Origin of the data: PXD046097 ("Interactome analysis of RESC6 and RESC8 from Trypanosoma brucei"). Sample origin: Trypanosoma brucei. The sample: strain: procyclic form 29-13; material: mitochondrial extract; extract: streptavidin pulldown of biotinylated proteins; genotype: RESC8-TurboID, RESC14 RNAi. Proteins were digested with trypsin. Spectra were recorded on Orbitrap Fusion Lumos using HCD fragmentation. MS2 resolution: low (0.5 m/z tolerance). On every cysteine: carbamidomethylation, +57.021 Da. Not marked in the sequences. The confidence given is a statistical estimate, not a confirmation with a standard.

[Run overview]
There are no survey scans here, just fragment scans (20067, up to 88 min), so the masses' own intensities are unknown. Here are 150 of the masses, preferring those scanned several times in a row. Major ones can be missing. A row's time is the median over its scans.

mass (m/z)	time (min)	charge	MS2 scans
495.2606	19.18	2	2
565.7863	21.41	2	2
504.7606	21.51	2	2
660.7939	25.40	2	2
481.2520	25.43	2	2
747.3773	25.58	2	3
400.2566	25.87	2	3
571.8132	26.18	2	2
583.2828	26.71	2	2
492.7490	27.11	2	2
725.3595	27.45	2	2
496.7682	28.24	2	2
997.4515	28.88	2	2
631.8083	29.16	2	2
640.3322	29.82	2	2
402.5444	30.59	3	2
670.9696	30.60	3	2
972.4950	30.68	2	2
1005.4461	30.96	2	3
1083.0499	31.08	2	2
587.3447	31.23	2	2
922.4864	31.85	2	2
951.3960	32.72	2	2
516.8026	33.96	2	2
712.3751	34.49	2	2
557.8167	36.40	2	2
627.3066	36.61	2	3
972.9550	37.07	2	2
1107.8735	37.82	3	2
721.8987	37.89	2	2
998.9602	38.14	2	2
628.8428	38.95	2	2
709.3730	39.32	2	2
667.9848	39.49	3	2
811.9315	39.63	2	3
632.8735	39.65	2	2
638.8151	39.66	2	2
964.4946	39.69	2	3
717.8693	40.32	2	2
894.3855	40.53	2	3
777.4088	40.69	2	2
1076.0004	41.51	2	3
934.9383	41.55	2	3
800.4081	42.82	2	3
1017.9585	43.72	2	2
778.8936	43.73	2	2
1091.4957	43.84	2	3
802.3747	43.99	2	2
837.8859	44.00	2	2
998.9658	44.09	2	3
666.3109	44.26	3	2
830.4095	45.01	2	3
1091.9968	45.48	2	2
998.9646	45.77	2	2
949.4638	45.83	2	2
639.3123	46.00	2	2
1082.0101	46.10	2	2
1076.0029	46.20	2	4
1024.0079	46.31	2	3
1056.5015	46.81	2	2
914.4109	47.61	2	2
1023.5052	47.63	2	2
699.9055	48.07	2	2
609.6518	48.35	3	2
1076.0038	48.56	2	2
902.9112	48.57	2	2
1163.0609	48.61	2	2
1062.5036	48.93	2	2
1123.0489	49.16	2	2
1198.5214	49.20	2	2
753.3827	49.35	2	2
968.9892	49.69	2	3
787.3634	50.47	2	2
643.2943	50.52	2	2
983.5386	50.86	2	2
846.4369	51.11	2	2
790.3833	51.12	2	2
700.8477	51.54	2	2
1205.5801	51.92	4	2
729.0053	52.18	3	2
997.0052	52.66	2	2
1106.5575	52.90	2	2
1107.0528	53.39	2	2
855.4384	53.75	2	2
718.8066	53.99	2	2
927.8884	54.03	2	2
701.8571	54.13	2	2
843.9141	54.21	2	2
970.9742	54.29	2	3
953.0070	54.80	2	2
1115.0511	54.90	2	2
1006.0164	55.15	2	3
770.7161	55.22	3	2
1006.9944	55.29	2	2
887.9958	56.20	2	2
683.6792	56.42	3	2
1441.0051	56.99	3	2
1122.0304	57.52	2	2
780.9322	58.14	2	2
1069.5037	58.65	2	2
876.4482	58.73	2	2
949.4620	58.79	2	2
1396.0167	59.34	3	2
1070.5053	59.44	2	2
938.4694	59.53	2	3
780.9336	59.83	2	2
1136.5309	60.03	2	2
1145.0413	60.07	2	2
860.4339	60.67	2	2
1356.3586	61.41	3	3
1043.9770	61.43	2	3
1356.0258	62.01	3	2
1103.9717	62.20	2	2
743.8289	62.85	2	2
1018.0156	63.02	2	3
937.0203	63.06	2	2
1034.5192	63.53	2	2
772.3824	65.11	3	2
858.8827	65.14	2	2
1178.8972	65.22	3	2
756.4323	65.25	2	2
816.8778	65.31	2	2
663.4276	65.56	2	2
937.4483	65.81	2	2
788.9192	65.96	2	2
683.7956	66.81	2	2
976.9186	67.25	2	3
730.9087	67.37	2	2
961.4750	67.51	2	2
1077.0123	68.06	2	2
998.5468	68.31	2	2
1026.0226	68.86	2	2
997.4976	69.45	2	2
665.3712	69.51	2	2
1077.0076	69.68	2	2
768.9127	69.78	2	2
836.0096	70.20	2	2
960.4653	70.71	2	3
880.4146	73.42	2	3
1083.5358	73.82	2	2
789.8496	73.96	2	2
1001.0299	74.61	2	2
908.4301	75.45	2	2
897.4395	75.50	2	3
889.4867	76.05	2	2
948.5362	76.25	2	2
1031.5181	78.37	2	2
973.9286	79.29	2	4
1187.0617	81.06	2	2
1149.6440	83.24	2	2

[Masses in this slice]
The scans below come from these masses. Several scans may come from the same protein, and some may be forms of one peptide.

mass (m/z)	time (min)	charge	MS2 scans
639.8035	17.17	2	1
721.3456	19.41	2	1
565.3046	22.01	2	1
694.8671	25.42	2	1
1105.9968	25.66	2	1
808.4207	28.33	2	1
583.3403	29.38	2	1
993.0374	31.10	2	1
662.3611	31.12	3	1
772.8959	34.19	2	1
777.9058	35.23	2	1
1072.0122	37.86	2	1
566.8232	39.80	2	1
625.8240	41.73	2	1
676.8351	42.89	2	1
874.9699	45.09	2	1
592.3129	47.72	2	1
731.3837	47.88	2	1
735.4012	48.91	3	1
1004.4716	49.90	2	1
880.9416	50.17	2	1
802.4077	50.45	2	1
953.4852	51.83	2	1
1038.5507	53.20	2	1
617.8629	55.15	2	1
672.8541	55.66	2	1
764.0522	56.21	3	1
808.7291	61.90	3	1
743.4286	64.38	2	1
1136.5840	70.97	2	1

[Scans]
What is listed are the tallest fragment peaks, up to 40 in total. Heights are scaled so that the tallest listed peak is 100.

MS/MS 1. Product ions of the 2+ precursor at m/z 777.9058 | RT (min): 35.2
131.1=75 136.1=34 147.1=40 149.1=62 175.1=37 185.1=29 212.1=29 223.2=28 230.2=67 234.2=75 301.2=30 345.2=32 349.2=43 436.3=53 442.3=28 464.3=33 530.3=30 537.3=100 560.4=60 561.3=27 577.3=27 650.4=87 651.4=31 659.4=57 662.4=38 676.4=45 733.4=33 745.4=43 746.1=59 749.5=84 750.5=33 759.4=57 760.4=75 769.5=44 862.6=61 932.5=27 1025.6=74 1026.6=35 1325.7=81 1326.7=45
Possible sequences:
- TKDNAYIVITSDSK - 0.99
From: Prolyl endopeptidase-like (Tb07.26A24.30, Q57XB0)
Assignments:
131.1=75(unknown) 136.1=34(immonium Y) 147.1=40(y1) 149.1=62(unknown) 175.1=37(unknown) 185.1=29(unknown) 212.1=29(b2-H2O) 223.2=28(unknown) 230.2=67(b2) 234.2=75(y2) 301.2=30(unknown) 345.2=32(b3) 349.2=43(y3) 436.3=53(y4) 442.3=28(b4-NH3) 464.3=33(unknown) 530.3=30(b5) 537.3=100(y5) 560.4=60(b10^2) 561.3=27(unknown) 577.3=27(unknown) 650.4=87(y6) 651.4=31(y6 M+1) 659.4=57(unknown) 662.4=38(unknown) 676.4=45(b6-NH3) 733.4=33(unknown) 745.4=43(unknown) 746.1=59(unknown) 749.5=84(y7) 750.5=33(y7 M+1) 759.4=57(unknown) 760.4=75(unknown) 769.5=44(unknown) 862.6=61(y8) 932.5=27(unknown) 1025.6=74(y9) 1026.6=35(y9 M+1) 1325.7=81(y12) 1326.7=45(y12 M+1)

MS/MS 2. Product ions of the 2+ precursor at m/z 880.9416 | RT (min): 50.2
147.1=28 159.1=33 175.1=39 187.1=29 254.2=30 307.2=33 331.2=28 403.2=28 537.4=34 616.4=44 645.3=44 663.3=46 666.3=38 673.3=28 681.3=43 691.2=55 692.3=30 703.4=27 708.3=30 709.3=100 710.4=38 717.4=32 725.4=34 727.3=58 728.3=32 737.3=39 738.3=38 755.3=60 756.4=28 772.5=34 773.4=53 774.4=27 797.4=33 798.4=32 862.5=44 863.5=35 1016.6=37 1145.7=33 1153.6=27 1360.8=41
Possible sequences:
- GTIESQEDEGVTNLLR - 0.99
From: Uncharacterized protein (Tb07.5F10.50, Q57UR7)
Assignments:
147.1=28(unknown) 159.1=33(b2) 175.1=39(y1) 187.1=29(unknown) 254.2=30(b3-H2O) 307.2=33(unknown) 331.2=28(unknown) 403.2=28(unknown) 537.4=34(unknown) 616.4=44(y5 or b6) 645.3=44(unknown) 663.3=46(unknown) 666.3=38(unknown) 673.3=28(unknown) 681.3=43(y12^2) 691.2=55(unknown) 692.3=30(unknown) 703.4=27(unknown) 708.3=30(unknown) 709.3=100(unknown) 710.4=38(unknown) 717.4=32(unknown) 725.4=34(unknown) 727.3=58(b7-H2O) 728.3=32(b7-H2O M+1) 737.3=39(unknown) 738.3=38(unknown) 755.3=60(unknown) 756.4=28(unknown) 772.5=34(y7) 773.4=53(unknown) 774.4=27(unknown) 797.4=33(unknown) 798.4=32(unknown) 862.5=44(unknown) 863.5=35(unknown) 1016.6=37(y9) 1145.7=33(y10) 1153.6=27(unknown) 1360.8=41(y12)

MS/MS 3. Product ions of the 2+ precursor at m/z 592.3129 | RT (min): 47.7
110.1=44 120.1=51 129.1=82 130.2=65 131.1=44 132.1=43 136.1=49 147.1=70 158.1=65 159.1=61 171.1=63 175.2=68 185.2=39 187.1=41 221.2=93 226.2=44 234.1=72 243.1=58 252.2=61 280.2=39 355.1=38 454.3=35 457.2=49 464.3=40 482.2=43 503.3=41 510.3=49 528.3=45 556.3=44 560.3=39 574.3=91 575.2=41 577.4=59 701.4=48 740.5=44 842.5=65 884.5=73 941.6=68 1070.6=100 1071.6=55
Possible sequences:
- IGEGSYGVVFR - 0.99
From: Cell division control protein 2 homolog 1 (CRK1, P38973)
Assignments:
110.1=44(unknown) 120.1=51(immonium F) 129.1=82(unknown) 130.2=65(unknown) 131.1=44(unknown) 132.1=43(unknown) 136.1=49(immonium Y) 147.1=70(unknown) 158.1=65(unknown) 159.1=61(unknown) 171.1=63(b2) 175.2=68(y1) 185.2=39(unknown) 187.1=41(unknown) 221.2=93(unknown) 226.2=44(unknown) 234.1=72(unknown) 243.1=58(unknown) 252.2=61(unknown) 280.2=39(unknown) 355.1=38(unknown) 454.3=35(unknown) 457.2=49(unknown) 464.3=40(unknown) 482.2=43(unknown) 503.3=41(unknown) 510.3=49(unknown) 528.3=45(unknown) 556.3=44(unknown) 560.3=39(unknown) 574.3=91(unknown) 575.2=41(unknown) 577.4=59(y5) 701.4=48(unknown) 740.5=44(y6) 842.5=65(unknown) 884.5=73(y8) 941.6=68(unknown) 1070.6=100(y10) 1071.6=55(y10 M+1)

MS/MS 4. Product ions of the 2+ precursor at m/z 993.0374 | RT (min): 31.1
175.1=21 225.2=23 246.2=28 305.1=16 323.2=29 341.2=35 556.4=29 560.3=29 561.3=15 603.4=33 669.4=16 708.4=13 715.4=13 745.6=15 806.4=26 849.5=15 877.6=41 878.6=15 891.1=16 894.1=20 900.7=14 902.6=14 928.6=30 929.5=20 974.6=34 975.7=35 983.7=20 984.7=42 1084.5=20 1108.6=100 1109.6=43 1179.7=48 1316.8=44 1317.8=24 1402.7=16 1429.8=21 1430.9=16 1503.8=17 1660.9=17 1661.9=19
Possible sequences:
- VVNKDIHAPHENLETLR - 0.99
From: ATP synthase, epsilon chain, putative (Tb06.30P15.500, Q586H1)
Assignments:
175.1=21(y1) 225.2=23(unknown) 246.2=28(unknown) 305.1=16(unknown) 323.2=29(unknown) 341.2=35(unknown) 556.4=29(b5) 560.3=29(unknown) 561.3=15(unknown) 603.4=33(unknown) 669.4=16(b6) 708.4=13(unknown) 715.4=13(y12^2) 745.6=15(y6) 806.4=26(b7) 849.5=15(b15^2 or a8) 877.6=41(b8) 878.6=15(b8 M+1) 891.1=16(unknown) 894.1=20(y15^2) 900.7=14(unknown) 902.6=14(unknown) 928.6=30(unknown) 929.5=20(unknown) 974.6=34(b9) 975.7=35(unknown) 983.7=20(unknown) 984.7=42(unknown) 1084.5=20(unknown) 1108.6=100(y9) 1109.6=43(y9 M+1) 1179.7=48(y10) 1316.8=44(y11) 1317.8=24(y11 M+1) 1402.7=16(unknown) 1429.8=21(y12) 1430.9=16(y12 M+1) 1503.8=17(unknown) 1660.9=17(unknown) 1661.9=19(unknown)

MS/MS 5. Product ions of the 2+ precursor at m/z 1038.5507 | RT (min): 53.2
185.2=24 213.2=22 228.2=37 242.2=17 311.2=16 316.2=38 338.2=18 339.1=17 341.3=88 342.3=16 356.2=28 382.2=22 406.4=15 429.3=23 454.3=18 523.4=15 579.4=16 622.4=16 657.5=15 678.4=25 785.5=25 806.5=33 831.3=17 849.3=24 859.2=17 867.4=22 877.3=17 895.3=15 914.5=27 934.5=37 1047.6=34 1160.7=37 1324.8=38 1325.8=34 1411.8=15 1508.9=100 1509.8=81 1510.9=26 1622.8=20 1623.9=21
Possible sequences:
- IVQLNPSPLTVEYTDGTTK - 0.99
From: ATP synthase, epsilon chain, putative (Tb06.30P15.500, Q586H1)
Assignments:
185.2=24(a2) 213.2=22(b2) 228.2=37(unknown) 242.2=17(unknown) 311.2=16(unknown) 316.2=38(unknown) 338.2=18(unknown) 339.1=17(unknown) 341.3=88(b3) 342.3=16(unknown) 356.2=28(unknown) 382.2=22(unknown) 406.4=15(y4) 429.3=23(unknown) 454.3=18(b4) 523.4=15(unknown) 579.4=16(unknown) 622.4=16(y6) 657.5=15(unknown) 678.4=25(unknown) 785.5=25(y7) 806.5=33(unknown) 831.3=17(unknown) 849.3=24(unknown) 859.2=17(unknown) 867.4=22(unknown) 877.3=17(unknown) 895.3=15(unknown) 914.5=27(y8) 934.5=37(unknown) 1047.6=34(unknown) 1160.7=37(unknown) 1324.8=38(y12) 1325.8=34(y12 M+1) 1411.8=15(y13) 1508.9=100(y14) 1509.8=81(y14 M+1) 1510.9=26(unknown) 1622.8=20(y15) 1623.9=21(y15 M+1)

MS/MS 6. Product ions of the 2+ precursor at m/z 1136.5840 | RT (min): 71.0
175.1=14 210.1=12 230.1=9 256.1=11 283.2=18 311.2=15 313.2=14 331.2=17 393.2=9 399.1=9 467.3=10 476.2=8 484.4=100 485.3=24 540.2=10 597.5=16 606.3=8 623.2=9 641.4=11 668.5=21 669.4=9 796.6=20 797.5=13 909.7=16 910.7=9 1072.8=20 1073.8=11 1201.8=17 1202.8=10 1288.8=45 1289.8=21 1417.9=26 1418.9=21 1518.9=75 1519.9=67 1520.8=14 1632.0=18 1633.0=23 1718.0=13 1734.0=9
Possible sequences:
- FYNDTITESEYLQAIPVLR - 0.99
From: Uncharacterized protein (Tb11.02.2480, Q385T1)
Assignments:
175.1=14(y1) 210.1=12(unknown) 230.1=9(unknown) 256.1=11(unknown) 283.2=18(a2) 311.2=15(b2) 313.2=14(unknown) 331.2=17(unknown) 393.2=9(unknown) 399.1=9(unknown) 467.3=10(y4-NH3) 476.2=8(unknown) 484.4=100(y4) 485.3=24(y4 M+1) 540.2=10(b4) 597.5=16(y5) 606.3=8(unknown) 623.2=9(b5-H2O) 641.4=11(b5) 668.5=21(y6) 669.4=9(y6 M+1) 796.6=20(y7) 797.5=13(y7 M+1) 909.7=16(y8) 910.7=9(y8 M+1) 1072.8=20(y9) 1073.8=11(y9 M+1) 1201.8=17(y10) 1202.8=10(y10 M+1) 1288.8=45(y11) 1289.8=21(y11 M+1) 1417.9=26(y12) 1418.9=21(y12 M+1) 1518.9=75(y13) 1519.9=67(y13 M+1) 1520.8=14(unknown) 1632.0=18(y14) 1633.0=23(unknown) 1718.0=13(unknown) 1734.0=9(unknown)

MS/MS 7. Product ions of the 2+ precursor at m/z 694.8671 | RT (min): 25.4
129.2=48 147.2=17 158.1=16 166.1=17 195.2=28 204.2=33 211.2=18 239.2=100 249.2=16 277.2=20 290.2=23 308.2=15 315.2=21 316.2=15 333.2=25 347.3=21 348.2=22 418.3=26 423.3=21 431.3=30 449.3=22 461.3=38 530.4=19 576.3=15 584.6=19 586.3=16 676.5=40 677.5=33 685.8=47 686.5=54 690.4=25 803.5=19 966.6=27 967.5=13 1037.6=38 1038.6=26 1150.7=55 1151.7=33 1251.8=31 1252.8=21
Possible sequences:
- HTLAYINDKEGK - 0.99
From: Succinate dehydrogenase [ubiquinone] flavoprotein subunit, mitochondrial (Tb08.30K1.380, Q57TV5)
Assignments:
129.2=48(y1-H2O) 147.2=17(y1) 158.1=16(unknown) 166.1=17(unknown) 195.2=28(unknown) 204.2=33(y2) 211.2=18(a2) 239.2=100(b2) 249.2=16(unknown) 277.2=20(unknown) 290.2=23(unknown) 308.2=15(unknown) 315.2=21(y3-H2O) 316.2=15(unknown) 333.2=25(y3) 347.3=21(unknown) 348.2=22(unknown) 418.3=26(unknown) 423.3=21(b4) 431.3=30(unknown) 449.3=22(unknown) 461.3=38(y4) 530.4=19(unknown) 576.3=15(y5) 584.6=19(unknown) 586.3=16(b5) 676.5=40(unknown) 677.5=33(unknown) 685.8=47(precursor-H2O^2) 686.5=54(unknown) 690.4=25(y6) 803.5=19(y7) 966.6=27(y8) 967.5=13(y8 M+1) 1037.6=38(y9) 1038.6=26(unknown) 1150.7=55(y10) 1151.7=33(y10 M+1) 1251.8=31(y11) 1252.8=21(y11 M+1)

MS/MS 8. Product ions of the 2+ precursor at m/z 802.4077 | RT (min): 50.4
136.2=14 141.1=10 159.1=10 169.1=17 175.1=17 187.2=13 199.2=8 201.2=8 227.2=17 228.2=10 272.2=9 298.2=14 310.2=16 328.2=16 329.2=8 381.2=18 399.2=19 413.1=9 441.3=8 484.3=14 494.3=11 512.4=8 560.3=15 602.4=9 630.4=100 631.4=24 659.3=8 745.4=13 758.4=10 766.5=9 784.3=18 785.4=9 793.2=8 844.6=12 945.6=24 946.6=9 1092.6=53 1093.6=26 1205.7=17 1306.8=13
Possible sequences:
- APETIFTVDPATGER - 0.99
From: Pantothenate kinase subunit, putative (Tb11.02.5190, Q384T6)
Assignments:
136.2=14(unknown) 141.1=10(a2) 159.1=10(unknown) 169.1=17(b2) 175.1=17(y1) 187.2=13(unknown) 199.2=8(unknown) 201.2=8(unknown) 227.2=17(unknown) 228.2=10(unknown) 272.2=9(unknown) 298.2=14(b3) 310.2=16(unknown) 328.2=16(unknown) 329.2=8(unknown) 381.2=18(b4-H2O) 399.2=19(b4) 413.1=9(unknown) 441.3=8(unknown) 484.3=14(a5) 494.3=11(b5-H2O) 512.4=8(b5) 560.3=15(unknown) 602.4=9(unknown) 630.4=100(y6) 631.4=24(unknown) 659.3=8(b6) 745.4=13(y7) 758.4=10(unknown) 766.5=9(unknown) 784.3=18(unknown) 785.4=9(unknown) 793.2=8(unknown) 844.6=12(y8) 945.6=24(y9) 946.6=9(y9 M+1) 1092.6=53(y10) 1093.6=26(y10 M+1) 1205.7=17(y11) 1306.8=13(y12)

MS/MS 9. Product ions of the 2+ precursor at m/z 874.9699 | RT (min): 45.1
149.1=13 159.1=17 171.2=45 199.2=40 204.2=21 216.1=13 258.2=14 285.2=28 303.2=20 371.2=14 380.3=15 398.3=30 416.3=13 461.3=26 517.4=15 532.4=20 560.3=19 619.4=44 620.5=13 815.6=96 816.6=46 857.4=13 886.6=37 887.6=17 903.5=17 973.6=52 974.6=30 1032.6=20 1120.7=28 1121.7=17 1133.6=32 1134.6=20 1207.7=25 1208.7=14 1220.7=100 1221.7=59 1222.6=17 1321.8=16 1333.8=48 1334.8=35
Possible sequences:
- VVAGTNSFSAPVSAGSIGK - 0.99
From: COP-coated vesicle membrane protein erv25, putative (Tb10.70.0120, Q38AU2)
Assignments:
149.1=13(unknown) 159.1=17(unknown) 171.2=45(a2) 199.2=40(b2) 204.2=21(y2) 216.1=13(unknown) 258.2=14(unknown) 285.2=28(unknown) 303.2=20(unknown) 371.2=14(unknown) 380.3=15(unknown) 398.3=30(unknown) 416.3=13(unknown) 461.3=26(y5) 517.4=15(unknown) 532.4=20(y6) 560.3=19(unknown) 619.4=44(y7) 620.5=13(y7 M+1) 815.6=96(y9) 816.6=46(y9 M+1) 857.4=13(unknown) 886.6=37(y10) 887.6=17(y10 M+1) 903.5=17(unknown) 973.6=52(y11) 974.6=30(y11 M+1) 1032.6=20(unknown) 1120.7=28(y12) 1121.7=17(y12 M+1) 1133.6=32(unknown) 1134.6=20(unknown) 1207.7=25(y13) 1208.7=14(y13 M+1) 1220.7=100(unknown) 1221.7=59(unknown) 1222.6=17(unknown) 1321.8=16(y14) 1333.8=48(unknown) 1334.8=35(unknown)

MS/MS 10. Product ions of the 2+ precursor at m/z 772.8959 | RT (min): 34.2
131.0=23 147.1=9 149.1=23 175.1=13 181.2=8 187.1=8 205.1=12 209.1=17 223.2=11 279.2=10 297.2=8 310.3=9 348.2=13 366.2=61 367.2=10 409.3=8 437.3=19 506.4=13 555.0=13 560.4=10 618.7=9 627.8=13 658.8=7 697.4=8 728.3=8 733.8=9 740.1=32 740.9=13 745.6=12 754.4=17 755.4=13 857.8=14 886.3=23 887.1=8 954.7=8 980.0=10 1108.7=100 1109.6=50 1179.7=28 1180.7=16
Against scan 4, this peptide measures about 440.28 Da lighter. The peaks in common include scan 4's y1, y6, y9 and y10. Shifted by that mass: that scan's b7 to 366.2 (b3 here), b8 to 437.3 (b4 here).
Possible sequences:
- DIHAPHENLETLR - 0.99
From: ATP synthase, epsilon chain, putative (Tb06.30P15.500, Q586H1)
Assignments:
131.0=23(unknown) 147.1=9(unknown) 149.1=23(unknown) 175.1=13(y1) 181.2=8(unknown) 187.1=8(unknown) 205.1=12(unknown) 209.1=17(unknown) 223.2=11(unknown) 279.2=10(unknown) 297.2=8(unknown) 310.3=9(unknown) 348.2=13(b3-H2O) 366.2=61(b3) 367.2=10(b3 M+1) 409.3=8(a4) 437.3=19(b4) 506.4=13(y8^2 or a5) 555.0=13(y9^2) 560.4=10(unknown) 618.7=9(unknown) 627.8=13(unknown) 658.8=7(y11^2) 697.4=8(unknown) 728.3=8(y6-NH3) 733.8=9(unknown) 740.1=32(unknown) 740.9=13(unknown) 745.6=12(y6) 754.4=17(unknown) 755.4=13(unknown) 857.8=14(unknown) 886.3=23(unknown) 887.1=8(unknown) 954.7=8(unknown) 980.0=10(unknown) 1108.7=100(y9) 1109.6=50(y9 M+1) 1179.7=28(y10) 1180.7=16(y10 M+1)

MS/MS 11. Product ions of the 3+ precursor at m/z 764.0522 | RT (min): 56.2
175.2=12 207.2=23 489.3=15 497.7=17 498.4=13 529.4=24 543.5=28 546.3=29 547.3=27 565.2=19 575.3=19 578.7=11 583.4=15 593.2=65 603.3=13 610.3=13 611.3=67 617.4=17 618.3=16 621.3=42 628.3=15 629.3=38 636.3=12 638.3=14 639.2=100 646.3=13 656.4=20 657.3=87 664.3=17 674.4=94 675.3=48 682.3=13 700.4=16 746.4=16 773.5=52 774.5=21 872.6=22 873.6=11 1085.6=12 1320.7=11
Possible sequences:
- AYPVIDHTFDCVVVGAGGSGLR - 0.90
From: Succinate dehydrogenase [ubiquinone] flavoprotein subunit, mitochondrial (Tb08.30K1.380, Q57TV5)
Assignments:
175.2=12(y1) 207.2=23(a2) 489.3=15(y5) 497.7=17(unknown) 498.4=13(unknown) 529.4=24(unknown) 543.5=28(unknown) 546.3=29(y6) 547.3=27(unknown) 565.2=19(unknown) 575.3=19(unknown) 578.7=11(unknown) 583.4=15(y17^3) 593.2=65(unknown) 603.3=13(unknown) 610.3=13(unknown) 611.3=67(unknown) 617.4=17(y7) 618.3=16(unknown) 621.3=42(unknown) 628.3=15(unknown) 629.3=38(unknown) 636.3=12(unknown) 638.3=14(unknown) 639.2=100(unknown) 646.3=13(unknown) 656.4=20(y8-H2O) 657.3=87(y8-NH3) 664.3=17(unknown) 674.4=94(y8) 675.3=48(y8 M+1) 682.3=13(unknown) 700.4=16(unknown) 746.4=16(unknown) 773.5=52(y9) 774.5=21(y9 M+1) 872.6=22(y10) 873.6=11(y10 M+1) 1085.6=12(unknown) 1320.7=11(unknown)

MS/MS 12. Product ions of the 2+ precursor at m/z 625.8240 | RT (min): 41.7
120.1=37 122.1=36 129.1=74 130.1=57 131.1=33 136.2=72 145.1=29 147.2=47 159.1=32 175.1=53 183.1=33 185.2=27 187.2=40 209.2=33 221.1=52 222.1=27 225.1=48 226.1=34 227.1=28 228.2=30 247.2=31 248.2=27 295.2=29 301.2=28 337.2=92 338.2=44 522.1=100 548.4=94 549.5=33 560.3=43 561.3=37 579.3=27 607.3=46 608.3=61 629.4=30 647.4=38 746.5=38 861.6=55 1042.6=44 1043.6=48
Possible sequences:
- SGSSADVVPLYR - 0.99
From: RanBP2-type domain-containing protein (Tb09.211.2790, Q38DM6)
Assignments:
120.1=37(unknown) 122.1=36(unknown) 129.1=74(unknown) 130.1=57(unknown) 131.1=33(unknown) 136.2=72(immonium Y) 145.1=29(b2) 147.2=47(unknown) 159.1=32(unknown) 175.1=53(y1) 183.1=33(unknown) 185.2=27(unknown) 187.2=40(unknown) 209.2=33(unknown) 221.1=52(unknown) 222.1=27(unknown) 225.1=48(unknown) 226.1=34(unknown) 227.1=28(unknown) 228.2=30(unknown) 247.2=31(unknown) 248.2=27(unknown) 295.2=29(unknown) 301.2=28(b4-H2O) 337.2=92(unknown) 338.2=44(unknown) 522.1=100(unknown) 548.4=94(y4) 549.5=33(y4 M+1) 560.3=43(unknown) 561.3=37(unknown) 579.3=27(unknown) 607.3=46(unknown) 608.3=61(unknown) 629.4=30(y5-H2O) 647.4=38(y5) 746.5=38(y6) 861.6=55(y7) 1042.6=44(unknown) 1043.6=48(unknown)

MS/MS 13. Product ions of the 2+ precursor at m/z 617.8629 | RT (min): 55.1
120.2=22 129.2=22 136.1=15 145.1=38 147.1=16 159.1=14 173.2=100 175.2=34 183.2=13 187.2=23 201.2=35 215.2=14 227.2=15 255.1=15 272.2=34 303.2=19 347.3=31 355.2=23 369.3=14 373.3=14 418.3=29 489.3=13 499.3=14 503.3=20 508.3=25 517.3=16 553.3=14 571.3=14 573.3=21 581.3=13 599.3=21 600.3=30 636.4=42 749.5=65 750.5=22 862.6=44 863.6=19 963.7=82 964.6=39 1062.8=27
Possible sequences:
- TAVTLLQYAVR - 0.99
From: RanBP2-type domain-containing protein (Tb09.211.2790, Q38DM6)
Assignments:
120.2=22(unknown) 129.2=22(unknown) 136.1=15(immonium Y) 145.1=38(a2) 147.1=16(unknown) 159.1=14(unknown) 173.2=100(b2) 175.2=34(y1) 183.2=13(unknown) 187.2=23(unknown) 201.2=35(unknown) 215.2=14(unknown) 227.2=15(unknown) 255.1=15(b3-NH3) 272.2=34(b3) 303.2=19(unknown) 347.3=31(unknown) 355.2=23(b4-H2O) 369.3=14(unknown) 373.3=14(b4) 418.3=29(unknown) 489.3=13(unknown) 499.3=14(unknown) 503.3=20(unknown) 508.3=25(y4) 517.3=16(unknown) 553.3=14(unknown) 571.3=14(unknown) 573.3=21(unknown) 581.3=13(b6-H2O) 599.3=21(b6) 600.3=30(unknown) 636.4=42(y5) 749.5=65(y6) 750.5=22(y6 M+1) 862.6=44(y7) 863.6=19(y7 M+1) 963.7=82(y8) 964.6=39(y8 M+1) 1062.8=27(y9)

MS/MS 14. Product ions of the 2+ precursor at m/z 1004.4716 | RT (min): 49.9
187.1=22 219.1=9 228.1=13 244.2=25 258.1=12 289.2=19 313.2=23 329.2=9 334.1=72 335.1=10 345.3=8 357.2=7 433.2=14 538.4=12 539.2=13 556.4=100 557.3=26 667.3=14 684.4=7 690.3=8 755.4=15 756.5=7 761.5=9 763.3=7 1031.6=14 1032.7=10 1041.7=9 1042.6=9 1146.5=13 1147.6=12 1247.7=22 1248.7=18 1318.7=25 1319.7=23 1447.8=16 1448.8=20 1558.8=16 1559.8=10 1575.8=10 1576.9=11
Possible sequences:
- DAFVQEATDFEAQPNTPK - 0.99
From: Prolyl endopeptidase-like (Tb07.26A24.30, Q57XB0)
Assignments:
187.1=22(b2) 219.1=9(unknown) 228.1=13(unknown) 244.2=25(y2) 258.1=12(unknown) 289.2=19(unknown) 313.2=23(unknown) 329.2=9(unknown) 334.1=72(b3) 335.1=10(unknown) 345.3=8(y3) 357.2=7(unknown) 433.2=14(b4) 538.4=12(y5-H2O) 539.2=13(y5-NH3) 556.4=100(y5) 557.3=26(y5 M+1) 667.3=14(y6-NH3) 684.4=7(y6) 690.3=8(b6) 755.4=15(y7) 756.5=7(y7 M+1) 761.5=9(b7) 763.3=7(unknown) 1031.6=14(y9) 1032.7=10(y9 M+1) 1041.7=9(unknown) 1042.6=9(unknown) 1146.5=13(y10) 1147.6=12(unknown) 1247.7=22(y11) 1248.7=18(y11 M+1) 1318.7=25(y12) 1319.7=23(y12 M+1) 1447.8=16(y13) 1448.8=20(unknown) 1558.8=16(y14-NH3) 1559.8=10(y14-NH3 M+1) 1575.8=10(y14) 1576.9=11(y14 M+1)

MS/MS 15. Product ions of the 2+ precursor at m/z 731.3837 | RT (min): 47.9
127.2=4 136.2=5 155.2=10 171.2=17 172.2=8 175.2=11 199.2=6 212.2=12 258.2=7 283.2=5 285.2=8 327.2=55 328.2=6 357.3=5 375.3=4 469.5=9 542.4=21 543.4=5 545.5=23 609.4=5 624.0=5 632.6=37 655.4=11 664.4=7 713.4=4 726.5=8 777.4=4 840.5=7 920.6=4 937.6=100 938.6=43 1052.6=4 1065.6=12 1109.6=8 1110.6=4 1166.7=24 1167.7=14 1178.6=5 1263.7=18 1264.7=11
Possible sequences:
- VVPGGDPNAIGFYR - 0.99
From: Prolyl endopeptidase-like (Tb07.26A24.30, Q57XB0)
Assignments:
127.2=4(unknown) 136.2=5(immonium Y) 155.2=10(unknown) 171.2=17(a2) 172.2=8(unknown) 175.2=11(y1) 199.2=6(b2) 212.2=12(unknown) 258.2=7(unknown) 283.2=5(unknown) 285.2=8(unknown) 327.2=55(unknown) 328.2=6(unknown) 357.3=5(unknown) 375.3=4(unknown) 469.5=9(y8^2) 542.4=21(y4) 543.4=5(y4 M+1) 545.5=23(unknown) 609.4=5(unknown) 624.0=5(unknown) 632.6=37(y12^2) 655.4=11(y5) 664.4=7(unknown) 713.4=4(unknown) 726.5=8(y6) 777.4=4(unknown) 840.5=7(y7) 920.6=4(unknown) 937.6=100(y8) 938.6=43(y8 M+1) 1052.6=4(y9) 1065.6=12(unknown) 1109.6=8(y10) 1110.6=4(y10 M+1) 1166.7=24(y11) 1167.7=14(y11 M+1) 1178.6=5(unknown) 1263.7=18(y12) 1264.7=11(y12 M+1)

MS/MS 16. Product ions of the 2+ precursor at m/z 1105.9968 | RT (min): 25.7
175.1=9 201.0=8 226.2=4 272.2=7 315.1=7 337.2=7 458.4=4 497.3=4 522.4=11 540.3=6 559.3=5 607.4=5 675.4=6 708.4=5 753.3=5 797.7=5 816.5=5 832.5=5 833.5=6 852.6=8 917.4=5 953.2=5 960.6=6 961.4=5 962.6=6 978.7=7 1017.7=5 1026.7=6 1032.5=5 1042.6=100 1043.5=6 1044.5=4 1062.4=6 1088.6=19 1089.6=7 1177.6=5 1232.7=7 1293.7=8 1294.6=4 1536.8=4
Possible sequences:
- ENKPAPAAAQGAADDEQGEAEAA - 0.90
From: T-complex protein 1 subunit gamma (Tb08.28L1.90, Q57YZ8)
Assignments:
175.1=9(unknown) 201.0=8(unknown) 226.2=4(b2-H2O) 272.2=7(y3-H2O) 315.1=7(unknown) 337.2=7(unknown) 458.4=4(unknown) 497.3=4(unknown) 522.4=11(b5-H2O) 540.3=6(b5) 559.3=5(unknown) 607.4=5(unknown) 675.4=6(y7) 708.4=5(b7) 753.3=5(unknown) 797.7=5(unknown) 816.5=5(unknown) 832.5=5(b9-H2O) 833.5=6(b9-NH3) 852.6=8(b18-H2O^2) 917.4=5(unknown) 953.2=5(unknown) 960.6=6(b10-H2O) 961.4=5(unknown) 962.6=6(unknown) 978.7=7(b10) 1017.7=5(b11-H2O) 1026.7=6(unknown) 1032.5=5(unknown) 1042.6=100(unknown) 1043.5=6(unknown) 1044.5=4(unknown) 1062.4=6(unknown) 1088.6=19(b12-H2O) 1089.6=7(unknown) 1177.6=5(b13) 1232.7=7(unknown) 1293.7=8(unknown) 1294.6=4(unknown) 1536.8=4(b16)

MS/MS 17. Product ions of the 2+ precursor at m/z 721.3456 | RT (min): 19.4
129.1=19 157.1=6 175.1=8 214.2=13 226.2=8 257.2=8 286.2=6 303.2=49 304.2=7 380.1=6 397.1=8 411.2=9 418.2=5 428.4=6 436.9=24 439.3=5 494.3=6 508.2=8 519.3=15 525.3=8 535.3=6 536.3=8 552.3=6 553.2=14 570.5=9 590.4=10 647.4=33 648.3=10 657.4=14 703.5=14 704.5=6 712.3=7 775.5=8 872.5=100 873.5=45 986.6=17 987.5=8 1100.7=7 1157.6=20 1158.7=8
Possible sequences:
- GVGAGNNPQGATDQR - 0.99
From: Uncharacterized protein (Tb03.27F10.970, Q57WU7)
Assignments:
129.1=19(a2) 157.1=6(b2) 175.1=8(y1) 214.2=13(b3) 226.2=8(unknown) 257.2=8(a4) 286.2=6(y2-NH3) 303.2=49(y2) 304.2=7(unknown) 380.1=6(unknown) 397.1=8(unknown) 411.2=9(unknown) 418.2=5(y3) 428.4=6(a6) 436.9=24(y8^2) 439.3=5(b6-NH3) 494.3=6(unknown) 508.2=8(unknown) 519.3=15(y4) 525.3=8(unknown) 535.3=6(unknown) 536.3=8(unknown) 552.3=6(b7-H2O) 553.2=14(b7-NH3) 570.5=9(y11-H2O^2 or b7) 590.4=10(y5) 647.4=33(y6) 648.3=10(y6 M+1) 657.4=14(unknown) 703.5=14(unknown) 704.5=6(unknown) 712.3=7(precursor-H2O^2) 775.5=8(y7) 872.5=100(y8) 873.5=45(y8 M+1) 986.6=17(y9) 987.5=8(y9 M+1) 1100.7=7(y10) 1157.6=20(y11) 1158.7=8(y11 M+1)

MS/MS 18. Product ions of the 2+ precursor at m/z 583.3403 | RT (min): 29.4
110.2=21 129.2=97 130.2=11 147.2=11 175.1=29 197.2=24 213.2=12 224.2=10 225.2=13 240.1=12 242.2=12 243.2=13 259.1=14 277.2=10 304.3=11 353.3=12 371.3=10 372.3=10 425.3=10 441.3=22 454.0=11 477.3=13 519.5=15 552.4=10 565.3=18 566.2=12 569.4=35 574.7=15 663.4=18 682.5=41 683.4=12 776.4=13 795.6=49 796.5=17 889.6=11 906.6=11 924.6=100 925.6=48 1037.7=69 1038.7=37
Possible sequences:
- KLELLQHER - 0.99
From: Cilia- and flagella-associated protein 45 (Tb08.4A8.180, Q57UZ3)
Assignments:
110.2=21(immonium H) 129.2=97(unknown) 130.2=11(unknown) 147.2=11(unknown) 175.1=29(y1) 197.2=24(unknown) 213.2=12(unknown) 224.2=10(b2-H2O) 225.2=13(b2-NH3) 240.1=12(unknown) 242.2=12(b2) 243.2=13(unknown) 259.1=14(unknown) 277.2=10(unknown) 304.3=11(y2) 353.3=12(b3-H2O) 371.3=10(b3) 372.3=10(unknown) 425.3=10(unknown) 441.3=22(y3) 454.0=11(y7-H2O^2) 477.3=13(unknown) 519.5=15(y8^2) 552.4=10(y4-NH3) 565.3=18(unknown) 566.2=12(unknown) 569.4=35(y4) 574.7=15(precursor-H2O^2) 663.4=18(unknown) 682.5=41(y5) 683.4=12(y5 M+1) 776.4=13(unknown) 795.6=49(y6) 796.5=17(y6 M+1) 889.6=11(unknown) 906.6=11(y7-H2O) 924.6=100(y7) 925.6=48(y7 M+1) 1037.7=69(y8) 1038.7=37(y8 M+1)

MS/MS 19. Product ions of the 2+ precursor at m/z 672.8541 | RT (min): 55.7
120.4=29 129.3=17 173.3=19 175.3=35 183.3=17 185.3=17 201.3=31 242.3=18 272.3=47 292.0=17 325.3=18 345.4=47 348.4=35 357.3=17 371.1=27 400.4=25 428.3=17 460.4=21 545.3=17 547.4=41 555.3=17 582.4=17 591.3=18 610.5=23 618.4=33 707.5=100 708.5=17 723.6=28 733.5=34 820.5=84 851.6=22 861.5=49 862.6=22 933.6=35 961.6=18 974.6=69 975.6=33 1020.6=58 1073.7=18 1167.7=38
Possible sequences:
- EAAVLQDLAQMR - 0.98
From: Cilia- and flagella-associated protein 45 (Tb08.4A8.180, Q57UZ3)
Assignments:
120.4=29(unknown) 129.3=17(unknown) 173.3=19(a2) 175.3=35(y1) 183.3=17(unknown) 185.3=17(unknown) 201.3=31(b2) 242.3=18(unknown) 272.3=47(b3) 292.0=17(unknown) 325.3=18(unknown) 345.4=47(unknown) 348.4=35(unknown) 357.3=17(unknown) 371.1=27(unknown) 400.4=25(unknown) 428.3=17(unknown) 460.4=21(unknown) 545.3=17(unknown) 547.4=41(unknown) 555.3=17(unknown) 582.4=17(unknown) 591.3=18(unknown) 610.5=23(unknown) 618.4=33(y5) 707.5=100(unknown) 708.5=17(unknown) 723.6=28(unknown) 733.5=34(y6) 820.5=84(unknown) 851.6=22(unknown) 861.5=49(y7) 862.6=22(y7 M+1) 933.6=35(unknown) 961.6=18(unknown) 974.6=69(y8) 975.6=33(y8 M+1) 1020.6=58(unknown) 1073.7=18(y9) 1167.7=38(unknown)

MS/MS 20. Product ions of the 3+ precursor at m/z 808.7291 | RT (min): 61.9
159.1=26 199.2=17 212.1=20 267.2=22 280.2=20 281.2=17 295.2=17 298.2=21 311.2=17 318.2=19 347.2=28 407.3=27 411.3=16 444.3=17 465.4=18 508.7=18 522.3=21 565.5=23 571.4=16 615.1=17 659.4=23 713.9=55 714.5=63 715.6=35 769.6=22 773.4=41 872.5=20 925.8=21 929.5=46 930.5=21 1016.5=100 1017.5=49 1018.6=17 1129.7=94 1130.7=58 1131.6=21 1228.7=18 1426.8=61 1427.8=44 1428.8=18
Possible sequences:
- LSGPGYFFEPTVLSGVNHDTMR - 0.99
From: Aldehyde dehydrogenase, putative (Tb10.70.0630, Q38AY7)
Assignments:
159.1=26(unknown) 199.2=17(unknown) 212.1=20(unknown) 267.2=22(unknown) 280.2=20(unknown) 281.2=17(unknown) 295.2=17(unknown) 298.2=21(unknown) 311.2=17(unknown) 318.2=19(unknown) 347.2=28(unknown) 407.3=27(y3) 411.3=16(unknown) 444.3=17(y12^3) 465.4=18(y8^2) 508.7=18(y9^2) 522.3=21(y4) 565.5=23(y10^2) 571.4=16(unknown) 615.1=17(y11^2) 659.4=23(y5) 713.9=55(y13^2) 714.5=63(unknown) 715.6=35(unknown) 769.6=22(y14-H2O^2) 773.4=41(y6) 872.5=20(y7) 925.8=21(y16^2) 929.5=46(y8) 930.5=21(y8 M+1) 1016.5=100(y9) 1017.5=49(y9 M+1) 1018.6=17(unknown) 1129.7=94(y10) 1130.7=58(y10 M+1) 1131.6=21(unknown) 1228.7=18(y11) 1426.8=61(y13) 1427.8=44(y13 M+1) 1428.8=18(unknown)

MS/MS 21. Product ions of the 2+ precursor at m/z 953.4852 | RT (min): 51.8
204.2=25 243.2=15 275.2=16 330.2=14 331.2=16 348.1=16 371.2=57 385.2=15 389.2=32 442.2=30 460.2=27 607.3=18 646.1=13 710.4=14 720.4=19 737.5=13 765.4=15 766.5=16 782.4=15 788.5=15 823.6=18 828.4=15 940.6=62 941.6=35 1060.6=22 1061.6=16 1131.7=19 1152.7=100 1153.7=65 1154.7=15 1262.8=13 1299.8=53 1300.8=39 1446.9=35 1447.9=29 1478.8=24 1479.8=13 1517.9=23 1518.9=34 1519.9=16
Possible sequences:
- EMQAFFPDARPVEIAGK - 0.99
From: Prolyl endopeptidase-like (Tb07.26A24.30, Q57XB0)
Assignments:
204.2=25(y2) 243.2=15(b2-H2O) 275.2=16(y3) 330.2=14(unknown) 331.2=16(unknown) 348.1=16(unknown) 371.2=57(b3-H2O) 385.2=15(unknown) 389.2=32(b3) 442.2=30(b4-H2O) 460.2=27(b4) 607.3=18(b5) 646.1=13(b11^2) 710.4=14(unknown) 720.4=19(unknown) 737.5=13(b6-NH3) 765.4=15(unknown) 766.5=16(unknown) 782.4=15(unknown) 788.5=15(unknown) 823.6=18(y15^2) 828.4=15(unknown) 940.6=62(y9) 941.6=35(y9 M+1) 1060.6=22(unknown) 1061.6=16(unknown) 1131.7=19(unknown) 1152.7=100(y11) 1153.7=65(y11 M+1) 1154.7=15(unknown) 1262.8=13(unknown) 1299.8=53(y12) 1300.8=39(y12 M+1) 1446.9=35(y13) 1447.9=29(y13 M+1) 1478.8=24(unknown) 1479.8=13(unknown) 1517.9=23(y14) 1518.9=34(b13) 1519.9=16(b13 M+1)

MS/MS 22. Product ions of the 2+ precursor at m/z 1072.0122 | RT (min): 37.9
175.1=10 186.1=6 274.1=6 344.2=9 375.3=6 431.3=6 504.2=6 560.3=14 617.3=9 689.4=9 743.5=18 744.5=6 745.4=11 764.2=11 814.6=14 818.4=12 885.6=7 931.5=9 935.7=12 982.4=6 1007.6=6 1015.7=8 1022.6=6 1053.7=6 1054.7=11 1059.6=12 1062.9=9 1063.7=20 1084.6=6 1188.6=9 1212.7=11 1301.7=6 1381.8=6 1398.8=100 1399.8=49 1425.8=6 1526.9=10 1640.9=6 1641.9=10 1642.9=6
Possible sequences:
- LCGGNDKPLEQIEEEQQR - 0.99
From: Cilia- and flagella-associated protein 45 (Tb08.4A8.180, Q57UZ3)
Assignments:
175.1=10(y1) 186.1=6(unknown) 274.1=6(b2) 344.2=9(unknown) 375.3=6(unknown) 431.3=6(y3) 504.2=6(unknown) 560.3=14(y4) 617.3=9(b6) 689.4=9(y5) 743.5=18(unknown) 744.5=6(unknown) 745.4=11(b7) 764.2=11(y12^2) 814.6=14(a8) 818.4=12(y6) 885.6=7(unknown) 931.5=9(y7) 935.7=12(y16^2) 982.4=6(unknown) 1007.6=6(unknown) 1015.7=8(y17^2) 1022.6=6(unknown) 1053.7=6(unknown) 1054.7=11(unknown) 1059.6=12(y8) 1062.9=9(precursor-H2O^2) 1063.7=20(unknown) 1084.6=6(b10) 1188.6=9(y9) 1212.7=11(b11) 1301.7=6(y10) 1381.8=6(y11-NH3) 1398.8=100(y11) 1399.8=49(y11 M+1) 1425.8=6(unknown) 1526.9=10(y12) 1640.9=6(unknown) 1641.9=10(y13) 1642.9=6(y13 M+1)

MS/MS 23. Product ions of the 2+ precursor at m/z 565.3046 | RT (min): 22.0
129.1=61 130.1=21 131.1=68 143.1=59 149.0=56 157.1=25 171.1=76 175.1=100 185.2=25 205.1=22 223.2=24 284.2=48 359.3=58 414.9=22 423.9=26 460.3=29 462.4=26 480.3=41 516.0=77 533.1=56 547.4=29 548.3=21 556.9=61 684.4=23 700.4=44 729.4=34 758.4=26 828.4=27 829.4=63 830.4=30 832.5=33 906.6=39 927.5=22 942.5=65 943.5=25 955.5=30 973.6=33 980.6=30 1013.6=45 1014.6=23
Possible sequences:
- VALEQERER - 0.99
From: Cilia- and flagella-associated protein 45 (Tb08.4A8.180, Q57UZ3)
Assignments:
129.1=61(unknown) 130.1=21(unknown) 131.1=68(unknown) 143.1=59(a2) 149.0=56(unknown) 157.1=25(y1-H2O) 171.1=76(b2) 175.1=100(y1) 185.2=25(unknown) 205.1=22(unknown) 223.2=24(unknown) 284.2=48(b3) 359.3=58(y5^2) 414.9=22(y6-H2O^2) 423.9=26(y6^2) 460.3=29(y3) 462.4=26(unknown) 480.3=41(y7^2) 516.0=77(y8^2) 533.1=56(unknown) 547.4=29(unknown) 548.3=21(unknown) 556.9=61(unknown) 684.4=23(unknown) 700.4=44(unknown) 729.4=34(unknown) 758.4=26(unknown) 828.4=27(y6-H2O) 829.4=63(unknown) 830.4=30(unknown) 832.5=33(unknown) 906.6=39(unknown) 927.5=22(a8) 942.5=65(unknown) 943.5=25(unknown) 955.5=30(b8) 973.6=33(unknown) 980.6=30(unknown) 1013.6=45(unknown) 1014.6=23(unknown)

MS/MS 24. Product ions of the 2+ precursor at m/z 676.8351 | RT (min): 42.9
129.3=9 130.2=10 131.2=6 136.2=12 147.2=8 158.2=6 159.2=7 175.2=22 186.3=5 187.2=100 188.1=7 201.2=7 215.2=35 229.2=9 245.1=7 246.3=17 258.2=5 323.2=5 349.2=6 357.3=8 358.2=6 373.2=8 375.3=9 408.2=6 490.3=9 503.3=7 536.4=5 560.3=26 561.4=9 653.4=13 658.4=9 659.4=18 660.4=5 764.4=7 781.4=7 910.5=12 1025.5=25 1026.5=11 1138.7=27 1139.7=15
Possible sequences:
- TLLDEQYDEVK - 0.99
From: Cilia- and flagella-associated protein 45 (Tb08.4A8.180, Q57UZ3)
Assignments:
129.3=9(unknown) 130.2=10(y1-NH3) 131.2=6(unknown) 136.2=12(immonium Y) 147.2=8(y1) 158.2=6(unknown) 159.2=7(unknown) 175.2=22(unknown) 186.3=5(unknown) 187.2=100(a2) 188.1=7(unknown) 201.2=7(unknown) 215.2=35(b2) 229.2=9(y2-NH3) 245.1=7(unknown) 246.3=17(y2) 258.2=5(unknown) 323.2=5(unknown) 349.2=6(unknown) 357.3=8(y3-H2O) 358.2=6(unknown) 373.2=8(unknown) 375.3=9(y3) 408.2=6(unknown) 490.3=9(y4) 503.3=7(unknown) 536.4=5(unknown) 560.3=26(unknown) 561.4=9(unknown) 653.4=13(y5) 658.4=9(unknown) 659.4=18(unknown) 660.4=5(unknown) 764.4=7(y6-NH3) 781.4=7(y6) 910.5=12(y7) 1025.5=25(y8) 1026.5=11(y8 M+1) 1138.7=27(y9) 1139.7=15(y9 M+1)

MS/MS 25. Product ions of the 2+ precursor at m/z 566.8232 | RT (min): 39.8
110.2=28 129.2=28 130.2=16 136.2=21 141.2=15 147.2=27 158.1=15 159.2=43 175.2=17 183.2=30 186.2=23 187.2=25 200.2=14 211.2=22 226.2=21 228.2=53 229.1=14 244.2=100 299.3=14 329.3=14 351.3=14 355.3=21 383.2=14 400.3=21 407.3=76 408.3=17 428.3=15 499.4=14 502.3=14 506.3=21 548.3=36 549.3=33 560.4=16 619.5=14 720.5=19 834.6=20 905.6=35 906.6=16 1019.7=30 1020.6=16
Possible sequences:
- INANTLVYPK - 0.99
From: Uncharacterized protein (Tb07.26A24.930, Q57X63)
Assignments:
110.2=28(unknown) 129.2=28(y1-H2O) 130.2=16(unknown) 136.2=21(immonium Y) 141.2=15(unknown) 147.2=27(y1) 158.1=15(unknown) 159.2=43(unknown) 175.2=17(unknown) 183.2=30(unknown) 186.2=23(unknown) 187.2=25(unknown) 200.2=14(a2) 211.2=22(b2-NH3) 226.2=21(y2-H2O) 228.2=53(b2) 229.1=14(unknown) 244.2=100(y2) 299.3=14(b3) 329.3=14(unknown) 351.3=14(unknown) 355.3=21(unknown) 383.2=14(unknown) 400.3=21(unknown) 407.3=76(y3) 408.3=17(y3 M+1) 428.3=15(unknown) 499.4=14(unknown) 502.3=14(unknown) 506.3=21(y4) 548.3=36(unknown) 549.3=33(unknown) 560.4=16(unknown) 619.5=14(y5) 720.5=19(y6) 834.6=20(y7) 905.6=35(y8) 906.6=16(y8 M+1) 1019.7=30(y9) 1020.6=16(y9 M+1)

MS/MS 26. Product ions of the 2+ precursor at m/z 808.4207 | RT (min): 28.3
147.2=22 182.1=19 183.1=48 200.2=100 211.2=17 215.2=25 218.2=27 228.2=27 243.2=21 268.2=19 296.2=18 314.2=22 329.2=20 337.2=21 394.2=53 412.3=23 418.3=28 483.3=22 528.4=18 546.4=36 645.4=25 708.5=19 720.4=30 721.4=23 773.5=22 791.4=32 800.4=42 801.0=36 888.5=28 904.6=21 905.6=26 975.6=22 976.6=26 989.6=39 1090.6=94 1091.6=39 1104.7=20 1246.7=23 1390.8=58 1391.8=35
Possible sequences:
- ELAAQQAALGSAKDDK - 0.90
From: ATP synthase, epsilon chain, putative (Tb06.30P15.500, Q586H1)
Assignments:
147.2=22(y1) 182.1=19(unknown) 183.1=48(unknown) 200.2=100(unknown) 211.2=17(unknown) 215.2=25(a2) 218.2=27(unknown) 228.2=27(unknown) 243.2=21(b2) 268.2=19(unknown) 296.2=18(b3-H2O) 314.2=22(b3) 329.2=20(unknown) 337.2=21(unknown) 394.2=53(unknown) 412.3=23(unknown) 418.3=28(unknown) 483.3=22(unknown) 528.4=18(unknown) 546.4=36(unknown) 645.4=25(y6-H2O) 708.5=19(unknown) 720.4=30(y7) 721.4=23(unknown) 773.5=22(unknown) 791.4=32(unknown) 800.4=42(precursor-NH3^2) 801.0=36(unknown) 888.5=28(unknown) 904.6=21(y9) 905.6=26(unknown) 975.6=22(y10) 976.6=26(unknown) 989.6=39(unknown) 1090.6=94(unknown) 1091.6=39(unknown) 1104.7=20(unknown) 1246.7=23(unknown) 1390.8=58(unknown) 1391.8=35(unknown)

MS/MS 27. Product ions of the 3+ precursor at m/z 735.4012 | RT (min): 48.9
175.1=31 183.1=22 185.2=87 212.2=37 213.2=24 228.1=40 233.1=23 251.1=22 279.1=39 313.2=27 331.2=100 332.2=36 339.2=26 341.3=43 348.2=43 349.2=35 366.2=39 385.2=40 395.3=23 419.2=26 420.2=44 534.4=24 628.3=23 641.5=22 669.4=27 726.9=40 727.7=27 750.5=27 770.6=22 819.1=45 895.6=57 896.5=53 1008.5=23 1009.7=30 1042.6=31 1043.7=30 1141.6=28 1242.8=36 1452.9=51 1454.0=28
Compared with scan 5, the neutral mass is about 128.09 Da heavier. Recurring here: that scan's b3. Moved by the same mass: that scan's y4 to 534.4 (y5 here), y6 to 750.5 (y7 here), y8 to 1042.6 (y9 here), y12 to 1452.9 (y13 here).
Possible sequences:
- IVQLNPSPLTVEYTDGTTKK - 0.99
From: ATP synthase, epsilon chain, putative (Tb06.30P15.500, Q586H1)
Assignments:
175.1=31(unknown) 183.1=22(unknown) 185.2=87(a2) 212.2=37(unknown) 213.2=24(unknown) 228.1=40(unknown) 233.1=23(unknown) 251.1=22(unknown) 279.1=39(unknown) 313.2=27(a3) 331.2=100(unknown) 332.2=36(unknown) 339.2=26(unknown) 341.3=43(b3) 348.2=43(unknown) 349.2=35(unknown) 366.2=39(unknown) 385.2=40(unknown) 395.3=23(unknown) 419.2=26(unknown) 420.2=44(unknown) 534.4=24(y5) 628.3=23(unknown) 641.5=22(unknown) 669.4=27(y12-H2O^2) 726.9=40(y13^2) 727.7=27(unknown) 750.5=27(y7) 770.6=22(y14^2) 819.1=45(y15^2) 895.6=57(y8-H2O) 896.5=53(unknown) 1008.5=23(unknown) 1009.7=30(unknown) 1042.6=31(y9) 1043.7=30(unknown) 1141.6=28(y10) 1242.8=36(y11) 1452.9=51(y13) 1454.0=28(y13 M+1)

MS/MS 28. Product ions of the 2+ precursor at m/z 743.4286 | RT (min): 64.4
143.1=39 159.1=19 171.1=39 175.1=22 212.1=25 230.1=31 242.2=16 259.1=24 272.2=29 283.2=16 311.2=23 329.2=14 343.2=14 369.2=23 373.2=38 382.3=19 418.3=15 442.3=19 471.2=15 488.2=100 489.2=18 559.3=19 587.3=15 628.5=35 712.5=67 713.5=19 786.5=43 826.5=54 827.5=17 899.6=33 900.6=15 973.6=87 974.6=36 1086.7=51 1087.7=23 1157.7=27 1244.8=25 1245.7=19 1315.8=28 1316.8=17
Possible sequences:
- AVASALFNPIEVVR - 0.99
From: Mitochondrial carrier protein, putative (Tb09.211.3200, Q38DI5)
Assignments:
143.1=39(a2) 159.1=19(unknown) 171.1=39(b2) 175.1=22(y1) 212.1=25(unknown) 230.1=31(unknown) 242.2=16(b3) 259.1=24(unknown) 272.2=29(unknown) 283.2=16(unknown) 311.2=23(b4-H2O) 329.2=14(b4) 343.2=14(unknown) 369.2=23(unknown) 373.2=38(y3) 382.3=19(b5-H2O) 418.3=15(unknown) 442.3=19(unknown) 471.2=15(unknown) 488.2=100(unknown) 489.2=18(unknown) 559.3=19(unknown) 587.3=15(unknown) 628.5=35(unknown) 712.5=67(y6) 713.5=19(y6 M+1) 786.5=43(unknown) 826.5=54(y7) 827.5=17(y7 M+1) 899.6=33(unknown) 900.6=15(unknown) 973.6=87(y8) 974.6=36(y8 M+1) 1086.7=51(y9) 1087.7=23(y9 M+1) 1157.7=27(y10) 1244.8=25(y11) 1245.7=19(y11 M+1) 1315.8=28(y12) 1316.8=17(y12 M+1)

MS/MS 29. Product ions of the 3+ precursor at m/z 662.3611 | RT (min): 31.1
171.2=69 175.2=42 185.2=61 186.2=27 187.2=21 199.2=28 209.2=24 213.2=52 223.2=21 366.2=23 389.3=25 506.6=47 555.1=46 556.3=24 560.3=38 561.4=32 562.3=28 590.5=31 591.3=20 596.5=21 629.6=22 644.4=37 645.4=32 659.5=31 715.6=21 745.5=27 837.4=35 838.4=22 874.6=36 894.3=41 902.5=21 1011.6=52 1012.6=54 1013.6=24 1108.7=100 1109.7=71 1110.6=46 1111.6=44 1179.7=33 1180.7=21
Same neutral mass as scan 4, in a different charge state and at about the same time. Shared peaks include that scan's y1, y6, y9, y10, y12^2 and y15^2.
Possible sequences:
- VVNKDIHAPHENLETLR - 0.99
From: ATP synthase, epsilon chain, putative (Tb06.30P15.500, Q586H1)
Assignments:
171.2=69(a2) 175.2=42(y1) 185.2=61(unknown) 186.2=27(unknown) 187.2=21(unknown) 199.2=28(b2) 209.2=24(unknown) 213.2=52(unknown) 223.2=21(unknown) 366.2=23(unknown) 389.3=25(y3) 506.6=47(y8^2) 555.1=46(y9^2) 556.3=24(unknown) 560.3=38(unknown) 561.4=32(unknown) 562.3=28(unknown) 590.5=31(y10^2) 591.3=20(unknown) 596.5=21(y15^3) 629.6=22(y16^3) 644.4=37(unknown) 645.4=32(unknown) 659.5=31(unknown) 715.6=21(y12^2) 745.5=27(y6) 837.4=35(y14^2) 838.4=22(unknown) 874.6=36(y7) 894.3=41(y15^2) 902.5=21(unknown) 1011.6=52(y8) 1012.6=54(unknown) 1013.6=24(unknown) 1108.7=100(y9) 1109.7=71(y9 M+1) 1110.6=46(unknown) 1111.6=44(unknown) 1179.7=33(y10) 1180.7=21(y10 M+1)

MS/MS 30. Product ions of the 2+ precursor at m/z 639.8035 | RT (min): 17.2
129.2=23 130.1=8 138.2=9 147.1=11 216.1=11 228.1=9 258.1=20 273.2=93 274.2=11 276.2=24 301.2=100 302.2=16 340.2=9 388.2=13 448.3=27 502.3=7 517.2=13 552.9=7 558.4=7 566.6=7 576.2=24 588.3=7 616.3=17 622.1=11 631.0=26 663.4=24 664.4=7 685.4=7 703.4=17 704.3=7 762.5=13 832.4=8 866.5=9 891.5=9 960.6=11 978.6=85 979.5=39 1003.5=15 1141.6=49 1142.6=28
Possible sequences:
- HYSEVSKGDEK - 0.99
From: Uncharacterized protein (Tb07.26A24.930, Q57X63)
Assignments:
129.2=23(y1-H2O) 130.1=8(unknown) 138.2=9(unknown) 147.1=11(y1) 216.1=11(unknown) 228.1=9(unknown) 258.1=20(y2-H2O) 273.2=93(a2) 274.2=11(unknown) 276.2=24(y2) 301.2=100(b2) 302.2=16(unknown) 340.2=9(unknown) 388.2=13(b3) 448.3=27(y4) 502.3=7(b9^2) 517.2=13(b4) 552.9=7(unknown) 558.4=7(y5-H2O) 566.6=7(unknown) 576.2=24(y5) 588.3=7(a5) 616.3=17(b5) 622.1=11(unknown) 631.0=26(precursor-H2O^2) 663.4=24(y6) 664.4=7(y6 M+1) 685.4=7(b6-H2O) 703.4=17(b6) 704.3=7(b6 M+1) 762.5=13(y7) 832.4=8(unknown) 866.5=9(unknown) 891.5=9(y8) 960.6=11(y9-H2O) 978.6=85(y9) 979.5=39(y9 M+1) 1003.5=15(b9) 1141.6=49(y10) 1142.6=28(y10 M+1)

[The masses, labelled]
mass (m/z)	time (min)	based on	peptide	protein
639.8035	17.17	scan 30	HYSEVSKGDEK	Tb07.26A24.930
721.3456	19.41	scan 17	GVGAGNNPQGATDQR	Tb03.27F10.970
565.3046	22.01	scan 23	VALEQERER	Tb08.4A8.180
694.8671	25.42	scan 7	HTLAYINDKEGK	Tb08.30K1.380
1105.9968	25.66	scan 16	ENKPAPAAAQGAADDEQGEAEAA	Tb08.28L1.90
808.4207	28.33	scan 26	ELAAQQAALGSAKDDK	Tb06.30P15.500
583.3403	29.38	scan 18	KLELLQHER	Tb08.4A8.180
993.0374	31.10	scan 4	VVNKDIHAPHENLETLR	Tb06.30P15.500
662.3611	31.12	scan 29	VVNKDIHAPHENLETLR	Tb06.30P15.500
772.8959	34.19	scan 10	DIHAPHENLETLR	Tb06.30P15.500
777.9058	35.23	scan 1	TKDNAYIVITSDSK	Tb07.26A24.30
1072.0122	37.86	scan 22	LCGGNDKPLEQIEEEQQR	Tb08.4A8.180
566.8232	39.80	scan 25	INANTLVYPK	Tb07.26A24.930
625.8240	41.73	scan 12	SGSSADVVPLYR	RanBP2-type domain-containing protein (Q38DM6)
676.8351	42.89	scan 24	TLLDEQYDEVK	Tb08.4A8.180
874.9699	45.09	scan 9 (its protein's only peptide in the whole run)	VVAGTNSFSAPVSAGSIGK	COP-coated vesicle membrane protein erv25, putative (Q38AU2) (rests on one peptide)
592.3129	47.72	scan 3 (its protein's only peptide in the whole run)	IGEGSYGVVFR	CRK1 (rests on one peptide)
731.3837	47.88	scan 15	VVPGGDPNAIGFYR	Tb07.26A24.30
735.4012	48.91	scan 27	IVQLNPSPLTVEYTDGTTKK	Tb06.30P15.500
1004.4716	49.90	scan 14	DAFVQEATDFEAQPNTPK	Tb07.26A24.30
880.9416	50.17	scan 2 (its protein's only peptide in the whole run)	GTIESQEDEGVTNLLR	Tb07.5F10.50 (rests on one peptide)
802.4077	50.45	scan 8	APETIFTVDPATGER	Pantothenate kinase subunit, putative (Q384T6)
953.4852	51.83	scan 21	EMQAFFPDARPVEIAGK	Tb07.26A24.30
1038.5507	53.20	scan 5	IVQLNPSPLTVEYTDGTTK	Tb06.30P15.500
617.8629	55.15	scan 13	TAVTLLQYAVR	RanBP2-type domain-containing protein (Q38DM6)
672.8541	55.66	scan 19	EAAVLQDLAQMR	Tb08.4A8.180
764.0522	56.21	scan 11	AYPVIDHTFDCVVVGAGGSGLR	Tb08.30K1.380
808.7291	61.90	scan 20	LSGPGYFFEPTVLSGVNHDTMR	Aldehyde dehydrogenase, putative (Q38AY7)
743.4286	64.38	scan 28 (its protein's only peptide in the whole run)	AVASALFNPIEVVR	Mitochondrial carrier protein, putative (Q38DI5) (rests on one peptide)
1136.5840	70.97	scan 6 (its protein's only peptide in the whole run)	FYNDTITESEYLQAIPVLR	Uncharacterized protein (Q385T1) (rests on one peptide)

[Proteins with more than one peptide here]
- Scans 1, 14, 15 and 21: 4 peptides of Prolyl endopeptidase-like (Tb07.26A24.30, Q57XB0). These scans cover residues 133-146, 277-290, 308-324 and 525-542 of its 904 residues.
- Scans 4, 5, 10, 26, 27 and 29: 5 peptides of ATP synthase, epsilon chain, putative (Tb06.30P15.500, Q586H1). These scans cover residues 35-51, 89-108 and 145-160 of its 182 residues.
- Scans 7 and 11: 2 peptides of Succinate dehydrogenase [ubiquinone] flavoprotein subunit, mitochondrial (Tb08.30K1.380, Q57TV5). These scans cover residues 16-37 and 571-582 of its 609 residues.
- Scans 12 and 13: 2 peptides of RanBP2-type domain-containing protein (Tb09.211.2790, Q38DM6). These scans cover residues 173-183 and 457-468 of its 1224 residues.
- Scans 18, 19, 22, 23 and 24: 5 peptides of Cilia- and flagella-associated protein 45 (Tb08.4A8.180, Q57UZ3). These scans cover residues 90-107, 116-126, 209-217, 347-358 and 389-397 of its 483 residues.
- Scans 25 and 30: 2 peptides of Uncharacterized protein (Tb07.26A24.930, Q57X63). These scans cover residues 37-46 and 110-120 of its 193 residues.